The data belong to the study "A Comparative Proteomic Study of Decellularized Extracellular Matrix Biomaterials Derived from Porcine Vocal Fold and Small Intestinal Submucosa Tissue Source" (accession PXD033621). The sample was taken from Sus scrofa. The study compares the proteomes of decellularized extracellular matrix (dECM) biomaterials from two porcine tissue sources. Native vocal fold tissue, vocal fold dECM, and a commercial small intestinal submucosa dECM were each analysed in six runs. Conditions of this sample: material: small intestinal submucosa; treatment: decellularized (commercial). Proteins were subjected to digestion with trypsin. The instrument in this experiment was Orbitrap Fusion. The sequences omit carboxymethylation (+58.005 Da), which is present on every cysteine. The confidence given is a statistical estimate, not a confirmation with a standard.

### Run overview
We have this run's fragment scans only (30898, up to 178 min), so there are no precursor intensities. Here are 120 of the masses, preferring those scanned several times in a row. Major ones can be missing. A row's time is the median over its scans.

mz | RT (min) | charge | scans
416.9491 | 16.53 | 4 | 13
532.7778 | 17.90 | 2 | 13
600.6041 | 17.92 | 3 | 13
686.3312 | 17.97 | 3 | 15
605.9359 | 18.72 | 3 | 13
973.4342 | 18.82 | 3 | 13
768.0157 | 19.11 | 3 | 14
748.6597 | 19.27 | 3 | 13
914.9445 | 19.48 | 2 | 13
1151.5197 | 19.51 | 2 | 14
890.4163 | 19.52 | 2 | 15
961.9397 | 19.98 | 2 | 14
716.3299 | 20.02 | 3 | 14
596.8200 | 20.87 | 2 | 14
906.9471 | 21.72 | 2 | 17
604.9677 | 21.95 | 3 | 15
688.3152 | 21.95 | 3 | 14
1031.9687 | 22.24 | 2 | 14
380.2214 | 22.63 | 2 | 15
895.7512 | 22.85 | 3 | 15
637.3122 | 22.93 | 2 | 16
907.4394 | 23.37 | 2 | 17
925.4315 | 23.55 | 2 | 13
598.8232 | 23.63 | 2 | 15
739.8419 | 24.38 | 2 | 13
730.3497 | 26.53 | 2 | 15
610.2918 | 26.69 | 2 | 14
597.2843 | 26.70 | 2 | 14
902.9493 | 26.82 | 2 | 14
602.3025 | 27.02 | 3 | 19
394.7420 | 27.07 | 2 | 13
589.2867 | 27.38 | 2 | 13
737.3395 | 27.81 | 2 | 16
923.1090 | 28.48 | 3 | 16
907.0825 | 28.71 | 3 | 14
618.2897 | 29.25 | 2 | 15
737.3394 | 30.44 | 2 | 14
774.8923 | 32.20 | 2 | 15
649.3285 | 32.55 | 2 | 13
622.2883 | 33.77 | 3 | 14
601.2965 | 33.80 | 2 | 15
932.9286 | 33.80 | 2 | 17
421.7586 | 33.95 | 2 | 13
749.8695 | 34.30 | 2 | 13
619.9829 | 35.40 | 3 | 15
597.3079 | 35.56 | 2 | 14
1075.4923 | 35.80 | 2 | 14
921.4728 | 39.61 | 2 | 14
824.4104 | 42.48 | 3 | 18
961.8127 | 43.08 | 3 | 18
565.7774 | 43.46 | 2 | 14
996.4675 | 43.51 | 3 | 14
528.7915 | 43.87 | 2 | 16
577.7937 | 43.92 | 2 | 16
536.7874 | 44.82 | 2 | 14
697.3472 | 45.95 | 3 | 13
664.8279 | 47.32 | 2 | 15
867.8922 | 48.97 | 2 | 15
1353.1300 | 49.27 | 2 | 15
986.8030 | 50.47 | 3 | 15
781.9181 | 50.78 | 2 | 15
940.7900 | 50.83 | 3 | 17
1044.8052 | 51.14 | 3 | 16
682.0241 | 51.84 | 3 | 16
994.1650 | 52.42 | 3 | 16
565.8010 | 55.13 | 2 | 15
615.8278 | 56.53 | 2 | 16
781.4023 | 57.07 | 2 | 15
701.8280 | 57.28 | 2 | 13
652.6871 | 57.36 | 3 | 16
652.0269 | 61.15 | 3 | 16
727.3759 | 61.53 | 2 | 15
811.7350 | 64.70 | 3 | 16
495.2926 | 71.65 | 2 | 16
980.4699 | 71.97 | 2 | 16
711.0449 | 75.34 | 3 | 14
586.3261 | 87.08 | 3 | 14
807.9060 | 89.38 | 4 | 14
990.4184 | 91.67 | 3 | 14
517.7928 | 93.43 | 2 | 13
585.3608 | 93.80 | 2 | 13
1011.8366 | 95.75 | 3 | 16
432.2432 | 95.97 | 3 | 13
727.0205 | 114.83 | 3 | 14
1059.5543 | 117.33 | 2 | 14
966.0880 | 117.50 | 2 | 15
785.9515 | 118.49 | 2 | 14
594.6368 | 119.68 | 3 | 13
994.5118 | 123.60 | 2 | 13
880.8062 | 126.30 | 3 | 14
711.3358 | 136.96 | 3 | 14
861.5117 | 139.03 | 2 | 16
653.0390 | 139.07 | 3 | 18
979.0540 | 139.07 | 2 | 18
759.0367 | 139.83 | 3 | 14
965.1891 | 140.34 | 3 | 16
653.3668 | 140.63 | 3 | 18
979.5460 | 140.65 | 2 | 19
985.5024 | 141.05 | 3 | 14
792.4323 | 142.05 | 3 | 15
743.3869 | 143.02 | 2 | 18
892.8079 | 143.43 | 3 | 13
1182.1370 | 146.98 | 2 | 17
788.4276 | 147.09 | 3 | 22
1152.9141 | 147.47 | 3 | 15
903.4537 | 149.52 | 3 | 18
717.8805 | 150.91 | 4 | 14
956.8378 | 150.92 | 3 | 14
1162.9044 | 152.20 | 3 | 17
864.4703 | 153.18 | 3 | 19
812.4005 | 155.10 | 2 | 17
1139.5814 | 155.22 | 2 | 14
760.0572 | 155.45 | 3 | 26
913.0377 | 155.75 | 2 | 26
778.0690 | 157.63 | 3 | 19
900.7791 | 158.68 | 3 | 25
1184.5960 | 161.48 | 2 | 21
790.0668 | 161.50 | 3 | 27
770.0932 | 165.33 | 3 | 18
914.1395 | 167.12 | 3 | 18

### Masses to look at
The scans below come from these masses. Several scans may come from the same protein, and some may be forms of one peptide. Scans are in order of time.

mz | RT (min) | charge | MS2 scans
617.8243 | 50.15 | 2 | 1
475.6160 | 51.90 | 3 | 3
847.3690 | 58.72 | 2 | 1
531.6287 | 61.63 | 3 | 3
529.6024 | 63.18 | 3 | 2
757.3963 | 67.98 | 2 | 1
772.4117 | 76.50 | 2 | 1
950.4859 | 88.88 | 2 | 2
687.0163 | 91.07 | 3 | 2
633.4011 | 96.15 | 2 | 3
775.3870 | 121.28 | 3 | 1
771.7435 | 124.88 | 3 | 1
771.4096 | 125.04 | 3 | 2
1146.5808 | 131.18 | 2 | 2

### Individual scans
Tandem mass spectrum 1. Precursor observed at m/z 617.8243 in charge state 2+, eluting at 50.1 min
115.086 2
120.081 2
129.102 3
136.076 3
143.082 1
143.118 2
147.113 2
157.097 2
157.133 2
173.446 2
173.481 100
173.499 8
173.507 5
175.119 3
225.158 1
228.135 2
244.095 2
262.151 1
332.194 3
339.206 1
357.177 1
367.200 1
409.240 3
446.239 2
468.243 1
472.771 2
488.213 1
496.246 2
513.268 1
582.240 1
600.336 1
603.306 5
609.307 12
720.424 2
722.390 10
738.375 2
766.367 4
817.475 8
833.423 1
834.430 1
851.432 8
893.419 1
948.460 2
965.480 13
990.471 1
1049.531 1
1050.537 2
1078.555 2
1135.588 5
Candidates, best first:
#1 VGLNELYNGQK (confidence 0.99)
Protein: Periostin (A0A480MR98)
Explained peaks:
129.102: a2
136.076: imm(Y)
147.113: y1
157.097: b2
332.194: y3
357.177: LNE internal
367.200: b4-NH3
446.239: y4
496.246: b5-NH3
513.268: b5
609.307: y5
722.390: y6
833.423: y7-H2O
834.430: y7-H2O isotope
851.432: y7
948.460: y8-NH3
965.480: y8
1078.555: y9
1135.588: y10

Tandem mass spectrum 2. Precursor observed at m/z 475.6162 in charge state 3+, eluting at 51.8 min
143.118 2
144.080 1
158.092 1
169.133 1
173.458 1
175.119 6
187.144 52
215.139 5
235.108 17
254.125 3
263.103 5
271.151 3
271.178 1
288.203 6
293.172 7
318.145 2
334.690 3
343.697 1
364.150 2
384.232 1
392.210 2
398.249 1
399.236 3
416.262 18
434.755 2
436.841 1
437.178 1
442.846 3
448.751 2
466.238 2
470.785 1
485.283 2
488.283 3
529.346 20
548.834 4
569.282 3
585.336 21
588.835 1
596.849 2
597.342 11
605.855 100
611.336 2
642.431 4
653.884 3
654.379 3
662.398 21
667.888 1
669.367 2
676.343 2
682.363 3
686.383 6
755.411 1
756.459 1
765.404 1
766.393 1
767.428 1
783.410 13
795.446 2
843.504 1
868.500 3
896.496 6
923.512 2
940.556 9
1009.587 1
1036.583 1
Candidates, best first:
#1 TLNRPSNLLQLR (confidence 0.99)
Protein: Serpin domain-containing protein (LOC396684, F1SCC7)
Explained peaks:
158.092: y1-NH3
175.119: y1
187.144: a2
215.139: b2
271.151: NR internal
271.178: y2-NH3
288.203: y2
392.210: b7++
398.249: y3-H2O
399.236: y3-NH3
416.262: y3
448.751: b8++
470.785: y8++
485.283: b4
529.346: y4
548.834: y9++
596.849: y10-H2O++
597.342: y10-NH3++
605.855: y10++
642.431: y5
653.884: y11-NH3++
662.398: y11++
669.367: b6
765.404: b7-H2O
783.410: b7
843.504: y7
868.500: a8
896.496: b8
940.556: y8
1009.587: b9

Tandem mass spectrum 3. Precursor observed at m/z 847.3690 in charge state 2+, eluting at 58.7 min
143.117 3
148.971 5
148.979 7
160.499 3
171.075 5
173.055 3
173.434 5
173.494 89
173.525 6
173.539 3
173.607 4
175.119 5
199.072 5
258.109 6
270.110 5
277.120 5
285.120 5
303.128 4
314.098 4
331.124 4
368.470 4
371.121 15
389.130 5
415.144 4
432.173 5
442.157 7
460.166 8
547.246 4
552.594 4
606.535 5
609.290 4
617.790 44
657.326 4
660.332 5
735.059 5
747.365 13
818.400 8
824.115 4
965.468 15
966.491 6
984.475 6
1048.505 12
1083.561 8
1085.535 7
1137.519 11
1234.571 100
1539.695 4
Candidates, best first:
#1 ESDGAPGDFASLENER (confidence 0.99)
Protein: Sorbin and SH3 domain-containing protein 1 isoform X1 (A0A481AWR3)
Explained peaks:
173.055: DG internal
175.119: y1
199.072: b2-H2O
270.110: PGD internal
314.098: b3-H2O
331.124: SDGA internal
371.121: b4-H2O
389.130: b4
432.173: a5
442.157: b5-H2O
460.166: b5
547.246: y4
617.790: y11++
660.332: y5
747.365: y6
818.400: y7
965.468: y8
1137.519: y10
1234.571: y11

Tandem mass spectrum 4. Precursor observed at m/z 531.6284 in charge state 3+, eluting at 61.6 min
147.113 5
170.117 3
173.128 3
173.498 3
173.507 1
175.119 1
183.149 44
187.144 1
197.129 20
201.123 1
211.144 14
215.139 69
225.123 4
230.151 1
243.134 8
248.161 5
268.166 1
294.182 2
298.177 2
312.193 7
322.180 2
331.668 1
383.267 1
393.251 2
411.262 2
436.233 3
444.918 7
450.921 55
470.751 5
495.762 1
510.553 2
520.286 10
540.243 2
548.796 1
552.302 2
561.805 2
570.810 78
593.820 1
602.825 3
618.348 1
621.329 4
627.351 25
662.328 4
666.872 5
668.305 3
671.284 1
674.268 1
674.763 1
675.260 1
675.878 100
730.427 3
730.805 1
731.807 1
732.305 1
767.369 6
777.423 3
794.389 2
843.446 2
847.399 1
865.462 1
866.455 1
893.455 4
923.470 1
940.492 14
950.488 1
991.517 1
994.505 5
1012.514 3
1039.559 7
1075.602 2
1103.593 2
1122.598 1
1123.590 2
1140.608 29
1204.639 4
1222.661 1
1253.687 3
Candidates, best first:
#1 EIPITVYRP(+15.99)M(+15.99)ITK (confidence 0.75)
Protein: a variant or close relative of Periostin (A0A480MR98), if the peptide is right
Explained peaks:
147.113: y1
173.128: TV-CO internal
183.149: IP-CO internal
201.123: TV internal
211.144: IP internal
215.139: a2
225.123: b2-H2O
230.151: y2-H2O
243.134: b2
248.161: y2
312.193: a3
322.180: b3-H2O
411.262: PITV internal
450.921: y11+++
470.751: y7++
520.286: y8++
561.805: y9-H2O++
570.810: y9++
618.348: y10-H2O++
621.329: y5
627.351: y10++
666.872: y11-H2O++
675.878: y11++
730.427: PITVYR internal
777.423: y6
923.470: y7-NH3
940.492: y7
1039.559: y8
1122.598: y9-H2O
1123.590: y9-NH3
1140.608: y9
1253.687: y10

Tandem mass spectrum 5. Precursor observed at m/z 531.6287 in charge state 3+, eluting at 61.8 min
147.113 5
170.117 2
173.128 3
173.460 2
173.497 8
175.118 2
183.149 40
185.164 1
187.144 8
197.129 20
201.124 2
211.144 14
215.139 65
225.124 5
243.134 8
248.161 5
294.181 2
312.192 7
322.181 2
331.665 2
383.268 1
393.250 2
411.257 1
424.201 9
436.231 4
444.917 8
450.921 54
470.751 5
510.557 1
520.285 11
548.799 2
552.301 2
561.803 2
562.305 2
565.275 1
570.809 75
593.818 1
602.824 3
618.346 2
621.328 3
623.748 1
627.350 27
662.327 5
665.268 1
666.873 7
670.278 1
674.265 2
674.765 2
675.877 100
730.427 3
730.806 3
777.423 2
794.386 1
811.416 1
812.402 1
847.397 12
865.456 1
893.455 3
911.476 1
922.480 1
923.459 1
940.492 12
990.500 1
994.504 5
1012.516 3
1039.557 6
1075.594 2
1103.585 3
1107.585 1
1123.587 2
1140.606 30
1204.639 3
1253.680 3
Candidates, best first:
#1 EIPITVYRPM(+31.99)ITK (confidence 0.85)
Protein: a variant or close relative of Periostin (A0A480MR98)
Explained peaks:
147.113: y1
173.128: TV-CO internal
183.149: IP-CO internal
201.124: TV internal
211.144: IP internal
215.139: a2
225.124: b2-H2O
243.134: b2
248.161: y2
312.192: a3
411.257: PITV internal
450.921: y11+++
470.751: y7++
520.285: y8++
561.803: y9-H2O++
562.305: y9-H2O++ isotope
570.809: y9++
618.346: y10-H2O++
621.328: y5
627.350: y10++
666.873: y11-H2O++
675.877: y11++
730.427: PITVYR internal
777.423: y6
922.480: y7-H2O
923.459: y7-NH3
940.492: y7
1039.557: y8
1123.587: y9-NH3
1140.606: y9

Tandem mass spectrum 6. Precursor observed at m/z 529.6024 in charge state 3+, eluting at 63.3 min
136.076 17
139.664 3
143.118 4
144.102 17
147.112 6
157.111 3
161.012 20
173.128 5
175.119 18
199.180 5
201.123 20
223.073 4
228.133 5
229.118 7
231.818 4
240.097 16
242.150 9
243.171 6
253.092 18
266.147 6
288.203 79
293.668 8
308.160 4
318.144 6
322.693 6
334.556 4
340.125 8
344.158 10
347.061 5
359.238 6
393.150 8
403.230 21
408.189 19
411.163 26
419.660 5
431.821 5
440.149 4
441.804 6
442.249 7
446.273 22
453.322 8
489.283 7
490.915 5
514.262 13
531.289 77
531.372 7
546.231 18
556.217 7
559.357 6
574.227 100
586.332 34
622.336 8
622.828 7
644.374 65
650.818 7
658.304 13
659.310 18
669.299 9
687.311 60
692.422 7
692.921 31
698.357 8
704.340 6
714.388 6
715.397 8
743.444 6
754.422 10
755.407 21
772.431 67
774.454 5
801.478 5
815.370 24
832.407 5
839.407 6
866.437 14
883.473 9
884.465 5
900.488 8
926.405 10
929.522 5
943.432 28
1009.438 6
Candidates, best first:
#1 DHSAYLQQIQDLR (confidence 0.99)
Protein: Keratin, type I cytoskeletal 20 (KRT20, A0A8D1MD92) (or a close relative)
Explained peaks:
136.076: imm(Y)
175.119: y1
201.123: DL-CO internal
229.118: DL internal
242.150: LQ internal
253.092: b2
266.147: y4++
288.203: y2
322.693: y5++
340.125: b3
344.158: b6++
393.150: b4-H2O
403.230: y3
408.189: b7++
411.163: b4
514.262: y4-NH3
531.289: y4
546.231: a5
556.217: b5-H2O
574.227: b5
644.374: y5
669.299: b6-H2O
687.311: b6
754.422: y6-H2O
755.407: y6-NH3
772.431: y6
815.370: b7
900.488: y7
926.405: b8-NH3
943.432: b8

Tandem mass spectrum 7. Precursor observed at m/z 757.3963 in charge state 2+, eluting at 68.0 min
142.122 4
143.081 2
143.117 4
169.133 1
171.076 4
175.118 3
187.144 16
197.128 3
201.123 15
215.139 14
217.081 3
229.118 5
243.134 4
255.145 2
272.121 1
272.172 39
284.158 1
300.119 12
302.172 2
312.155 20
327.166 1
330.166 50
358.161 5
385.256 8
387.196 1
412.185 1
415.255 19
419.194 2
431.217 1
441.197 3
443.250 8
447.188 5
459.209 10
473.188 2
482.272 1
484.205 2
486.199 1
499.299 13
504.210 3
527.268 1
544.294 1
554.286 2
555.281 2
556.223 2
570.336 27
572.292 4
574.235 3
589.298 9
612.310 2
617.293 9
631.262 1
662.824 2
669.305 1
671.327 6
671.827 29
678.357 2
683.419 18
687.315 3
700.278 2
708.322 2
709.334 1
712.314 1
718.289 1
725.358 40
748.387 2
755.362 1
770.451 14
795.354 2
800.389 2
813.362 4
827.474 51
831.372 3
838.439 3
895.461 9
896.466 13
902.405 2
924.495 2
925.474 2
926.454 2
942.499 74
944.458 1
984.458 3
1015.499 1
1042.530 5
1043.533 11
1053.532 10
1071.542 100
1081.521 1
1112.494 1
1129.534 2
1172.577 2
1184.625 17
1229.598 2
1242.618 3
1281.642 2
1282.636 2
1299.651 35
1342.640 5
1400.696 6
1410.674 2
Candidates, best first:
#1 IEEVSENGGLTLPR (confidence 0.70)
Protein: non-specific serine/threonine protein kinase (LMTK3, A0A8D1YN91), if the peptide is right
Explained peaks:
175.118: y1
215.139: a2
243.134: b2
255.145: y2-NH3
272.172: y2
385.256: y3
669.305: b6-H2O
687.315: b6
748.387: precursor-H2O++
827.474: y8
1043.533: y10
1112.494: b11-NH3
1129.534: b11
1242.618: b12
1400.696: y13

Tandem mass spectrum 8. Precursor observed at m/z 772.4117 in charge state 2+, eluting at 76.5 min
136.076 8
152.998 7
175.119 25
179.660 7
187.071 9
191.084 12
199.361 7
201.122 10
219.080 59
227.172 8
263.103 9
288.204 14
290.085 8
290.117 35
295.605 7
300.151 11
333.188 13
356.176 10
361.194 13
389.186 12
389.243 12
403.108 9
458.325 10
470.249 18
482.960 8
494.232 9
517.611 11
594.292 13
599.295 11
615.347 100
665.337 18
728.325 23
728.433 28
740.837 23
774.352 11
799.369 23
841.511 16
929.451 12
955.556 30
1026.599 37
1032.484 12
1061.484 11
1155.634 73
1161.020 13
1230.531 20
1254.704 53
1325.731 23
Candidates, best first:
#1 M(+15.99)AAVEANLLPETLR (confidence 0.99)
Protein: Serpin domain-containing protein (LOC396684, F1SCC7)
Explained peaks:
175.119: y1
191.084: a2
219.080: b2
288.204: y2
290.117: b3
389.186: b4
615.347: y5
728.433: y6
799.369: b8-NH3
841.511: y7
955.556: y8
1026.599: y9
1155.634: y10
1254.704: y11
1325.731: y12

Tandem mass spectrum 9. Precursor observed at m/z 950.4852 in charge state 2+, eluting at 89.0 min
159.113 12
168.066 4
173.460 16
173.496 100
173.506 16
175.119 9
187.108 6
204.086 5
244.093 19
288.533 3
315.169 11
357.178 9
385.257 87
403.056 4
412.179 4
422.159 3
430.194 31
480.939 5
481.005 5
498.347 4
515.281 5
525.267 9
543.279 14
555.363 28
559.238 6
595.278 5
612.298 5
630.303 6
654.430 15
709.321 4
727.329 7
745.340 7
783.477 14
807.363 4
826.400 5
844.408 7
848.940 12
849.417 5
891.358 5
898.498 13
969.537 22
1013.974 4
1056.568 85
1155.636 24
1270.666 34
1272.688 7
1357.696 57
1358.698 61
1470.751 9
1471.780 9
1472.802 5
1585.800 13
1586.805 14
Candidates, best first:
#1 SVQDLSDVSADEVGIPLR (confidence 0.99)
Protein: Sorbin and SH3 domain-containing protein 1 isoform X1 (A0A481AWR3)
Explained peaks:
159.113: a2
175.119: y1
187.108: b2
244.093: QD internal
315.169: b3
357.178: QDL internal
385.257: y3
412.179: b4-H2O
430.194: b4
498.347: y4
515.281: a5
525.267: b5-H2O
543.279: b5
555.363: y5
612.298: b6-H2O
630.303: b6
654.430: y6
727.329: b7-H2O
745.340: b7
783.477: y7
826.400: b8-H2O
844.408: b8
898.498: y8
969.537: y9
1056.568: y10
1155.636: y11
1270.666: y12
1357.696: y13
1358.698: y13 isotope
1585.800: y15
1586.805: y15 isotope

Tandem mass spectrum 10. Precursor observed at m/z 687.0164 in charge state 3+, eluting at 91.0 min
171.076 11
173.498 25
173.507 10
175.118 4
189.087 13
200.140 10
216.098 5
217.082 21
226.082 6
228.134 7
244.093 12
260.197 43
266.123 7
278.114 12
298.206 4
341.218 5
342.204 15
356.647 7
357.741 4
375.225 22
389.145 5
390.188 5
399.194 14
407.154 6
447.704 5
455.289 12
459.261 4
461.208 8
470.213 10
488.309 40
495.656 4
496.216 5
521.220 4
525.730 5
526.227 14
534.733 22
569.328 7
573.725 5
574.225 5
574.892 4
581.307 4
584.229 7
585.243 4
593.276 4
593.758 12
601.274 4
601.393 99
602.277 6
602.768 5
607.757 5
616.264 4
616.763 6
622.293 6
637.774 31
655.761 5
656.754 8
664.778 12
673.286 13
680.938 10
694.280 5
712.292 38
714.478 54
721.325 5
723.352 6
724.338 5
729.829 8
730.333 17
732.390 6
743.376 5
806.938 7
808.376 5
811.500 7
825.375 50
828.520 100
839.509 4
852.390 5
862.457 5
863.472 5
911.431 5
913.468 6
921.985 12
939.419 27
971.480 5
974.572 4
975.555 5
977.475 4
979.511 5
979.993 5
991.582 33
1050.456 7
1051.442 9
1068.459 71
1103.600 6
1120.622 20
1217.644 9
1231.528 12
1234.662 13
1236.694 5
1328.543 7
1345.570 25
Candidates, best first:
#1 TDTEHQINEYNILLDIK (confidence 0.99)
Protein: Keratin, type I cytoskeletal 20 (KRT20, A0A8D1MD92) (or a close relative)
Explained peaks:
189.087: a2
200.140: IN-CO internal
216.098: NE-CO internal
217.082: b2
226.082: NE-H2O internal
228.134: IN internal
244.093: NE internal
260.197: y2
266.123: HQ internal
278.114: YN internal
341.218: NIL internal
342.204: LLD internal
356.647: b6++
357.741: y6++
375.225: y3
389.145: NEY-H2O internal
407.154: NEY internal
455.289: ILLD internal
461.208: b8-H2O++
470.213: b8++
488.309: y4
496.216: TEHQ internal
525.730: b9-H2O++
526.227: b9-NH3++
534.733: b9++
581.307: y14+++
584.229: b5
601.393: y5
607.757: b10-NH3++
616.264: b10++
616.763: b10++ isotope
664.778: b11-NH3++
673.286: b11++
694.280: b6-H2O
712.292: b6
714.478: y6
729.829: b12++
806.938: y13++
811.500: y7-NH3
825.375: b7
828.520: y7
862.457: y14-H2O++
913.468: y15-NH3++
921.985: y15++
939.419: b8
991.582: y8
1050.456: b9-H2O
1051.442: b9-NH3
1068.459: b9
1103.600: y9-NH3
1120.622: y9
1217.644: y10-NH3
1231.528: b10
1234.662: y10
1328.543: b11-NH3
1345.570: b11

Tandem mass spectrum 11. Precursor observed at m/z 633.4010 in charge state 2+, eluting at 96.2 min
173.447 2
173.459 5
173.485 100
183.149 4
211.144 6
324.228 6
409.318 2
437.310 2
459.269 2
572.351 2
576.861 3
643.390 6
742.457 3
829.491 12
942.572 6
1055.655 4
Candidates, best first:
#1 LPLISVALVQGR (confidence 0.99)
Protein: Ethylmalonyl-CoA decarboxylase (ECHDC1, A0A4X1UC77)
Explained peaks:
183.149: a2
211.144: b2
324.228: b3
409.318: a4
437.310: b4
459.269: y4
572.351: y5
576.861: y11++
643.390: y6
742.457: y7
829.491: y8
942.572: y9
1055.655: y10

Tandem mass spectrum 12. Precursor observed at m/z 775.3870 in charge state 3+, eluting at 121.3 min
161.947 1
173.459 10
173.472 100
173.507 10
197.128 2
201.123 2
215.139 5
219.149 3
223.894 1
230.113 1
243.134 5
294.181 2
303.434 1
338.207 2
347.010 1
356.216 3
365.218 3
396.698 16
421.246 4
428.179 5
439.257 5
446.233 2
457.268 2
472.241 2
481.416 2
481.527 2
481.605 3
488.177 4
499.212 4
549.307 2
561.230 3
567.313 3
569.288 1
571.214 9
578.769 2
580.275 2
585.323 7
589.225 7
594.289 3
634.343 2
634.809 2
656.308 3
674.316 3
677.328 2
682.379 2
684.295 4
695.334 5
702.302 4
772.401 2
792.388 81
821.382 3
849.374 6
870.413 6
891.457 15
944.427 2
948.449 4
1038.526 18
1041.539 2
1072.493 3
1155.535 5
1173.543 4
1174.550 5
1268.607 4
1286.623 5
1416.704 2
Candidates, best first:
#1 ELLTQPGDW(+31.99)TLFVPTNDAFK (confidence 0.85)
Protein: Periostin (A0A480MR98)
Explained peaks:
197.128: VP internal
215.139: a2
230.113: TQ internal
243.134: b2
294.181: y2
338.207: b3-H2O
356.216: b3
365.218: y3
396.698: y7++
428.179: PTND internal
439.257: b4-H2O
446.233: y8++
457.268: b4
488.177: PGDW(+31.99) internal
499.212: PTNDA internal
567.313: b5-H2O
580.275: W(+31.99)TLF internal
585.323: b5
589.225: PGDW(+31.99)T internal
594.289: y5
677.328: y6-H2O
682.379: b6
695.334: y6
792.388: y7
870.413: y15++
891.457: y8
1038.526: y9
1072.493: b9
1155.535: b10-H2O
1173.543: b10
1174.550: b10 isotope
1268.607: b11-H2O
1286.623: b11

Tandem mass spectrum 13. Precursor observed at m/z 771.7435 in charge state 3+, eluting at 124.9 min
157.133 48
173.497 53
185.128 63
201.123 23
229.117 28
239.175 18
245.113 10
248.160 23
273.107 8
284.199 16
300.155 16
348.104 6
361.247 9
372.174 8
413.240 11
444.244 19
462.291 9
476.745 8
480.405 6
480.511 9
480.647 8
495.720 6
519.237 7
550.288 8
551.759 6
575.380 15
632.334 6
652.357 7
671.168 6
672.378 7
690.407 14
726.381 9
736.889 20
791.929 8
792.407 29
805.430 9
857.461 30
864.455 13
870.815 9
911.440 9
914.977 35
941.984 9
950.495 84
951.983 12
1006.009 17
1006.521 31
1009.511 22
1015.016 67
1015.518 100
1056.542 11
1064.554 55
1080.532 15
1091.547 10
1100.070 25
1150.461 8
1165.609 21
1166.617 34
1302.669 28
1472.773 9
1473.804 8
Candidates, best first: unidentified
Some peaks fit a peptide that may have been co-isolated: LAVEADLQGLHNVFDDLTLTK, 3+, precursor 771.41. Ions: b2 185.128, y2 248.160, b3 284.199, y3 361.247, b4 413.240, y4 462.291, y5 575.380, y6 690.407, y7 805.430, y10 1165.609, y11 1302.669, y13 1472.773

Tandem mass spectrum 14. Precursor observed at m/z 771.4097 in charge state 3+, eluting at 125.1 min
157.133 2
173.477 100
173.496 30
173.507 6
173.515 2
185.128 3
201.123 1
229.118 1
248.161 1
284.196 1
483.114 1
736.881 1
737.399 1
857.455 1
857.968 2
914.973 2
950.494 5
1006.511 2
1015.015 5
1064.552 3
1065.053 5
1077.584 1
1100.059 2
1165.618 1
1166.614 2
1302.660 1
Candidates, best first:
#1 LAVEADLQGLHNVFDDLTLTK (confidence 0.99)
Protein: Keratin, type I cytoskeletal 20 (KRT20, A0A8D1MD92) (or a close relative)
Explained peaks:
157.133: a2
185.128: b2
248.161: y2
284.196: b3
736.881: y13++
857.455: y15++
914.973: y16++
950.494: y17++
1006.511: y18-NH3++
1015.015: y18++
1064.552: y19++
1065.053: y19++ isotope
1100.059: y20++
1165.618: y10
1166.614: y10 isotope
1302.660: y11

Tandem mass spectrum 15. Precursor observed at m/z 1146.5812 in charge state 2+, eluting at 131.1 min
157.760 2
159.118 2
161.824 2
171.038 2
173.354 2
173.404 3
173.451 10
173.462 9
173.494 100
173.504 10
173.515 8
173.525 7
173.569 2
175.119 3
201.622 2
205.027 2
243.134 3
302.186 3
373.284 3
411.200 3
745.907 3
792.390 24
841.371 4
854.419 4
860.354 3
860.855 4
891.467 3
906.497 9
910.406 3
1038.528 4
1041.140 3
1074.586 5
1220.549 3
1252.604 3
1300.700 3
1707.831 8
Compared with scan 12, the neutral mass is about 31.99 Da lighter. Recurring here: scan 12's b2, y7, y8 and y9.
Candidates, best first:
#1 ELLTQPGDWTLFVPTNDAFK (confidence 0.90)
Protein: Periostin (A0A480MR98)
Explained peaks:
243.134: b2
792.390: y7
854.419: b8
891.467: y8
1038.528: y9
1707.831: y15

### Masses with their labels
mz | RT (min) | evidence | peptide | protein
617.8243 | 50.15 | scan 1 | VGLNELYNGQK | Periostin (A0A480MR98)
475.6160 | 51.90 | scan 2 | TLNRPSNLLQLR | Serpin domain-containing protein (F1SCC7)
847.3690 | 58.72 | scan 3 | ESDGAPGDFASLENER | Sorbin and SH3 domain-containing protein 1 isoform X1 (A0A481AWR3)
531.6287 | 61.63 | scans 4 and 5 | EIPITVYRPM(+31.99)ITK | a variant or close relative of Periostin (A0A480MR98)
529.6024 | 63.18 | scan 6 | DHSAYLQQIQDLR | KRT20 (or a close relative)
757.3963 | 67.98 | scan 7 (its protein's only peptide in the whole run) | IEEVSENGGLTLPR (uncertain) | LMTK3, if the peptide is right (rests on one peptide)
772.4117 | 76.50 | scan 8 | M(+15.99)AAVEANLLPETLR | Serpin domain-containing protein (F1SCC7)
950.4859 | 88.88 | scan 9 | SVQDLSDVSADEVGIPLR | Sorbin and SH3 domain-containing protein 1 isoform X1 (A0A481AWR3)
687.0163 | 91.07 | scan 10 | TDTEHQINEYNILLDIK | KRT20 (or a close relative)
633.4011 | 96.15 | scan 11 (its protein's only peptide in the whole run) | LPLISVALVQGR | ECHDC1 (rests on one peptide)
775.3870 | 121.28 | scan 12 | ELLTQPGDW(+31.99)TLFVPTNDAFK | Periostin (A0A480MR98)
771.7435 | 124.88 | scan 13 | not assigned | -
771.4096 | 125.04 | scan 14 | LAVEADLQGLHNVFDDLTLTK | KRT20 (or a close relative)
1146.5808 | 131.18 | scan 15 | ELLTQPGDWTLFVPTNDAFK | Periostin (A0A480MR98)

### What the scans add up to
- Scans 1, 5, 12 and 15: 3 peptides of Periostin (A0A480MR98) or of its close relatives. Scan 4 may belong here too.
- Scans 2 and 8: 2 peptides of Serpin domain-containing protein (LOC396684, F1SCC7). These scans cover residues 168-179 and 315-328 of its 451 residues.
- Scans 3 and 9: 2 peptides of Sorbin and SH3 domain-containing protein 1 isoform X1 (A0A481AWR3). These scans cover residues 326-343 and 621-636 of its 1309 residues.
- Scans 6, 10 and 14: 3 peptides of Keratin, type I cytoskeletal 20 (KRT20, A0A8D1MD92). These scans cover residues 122-134, 173-193 and 377-393 of its 457 residues.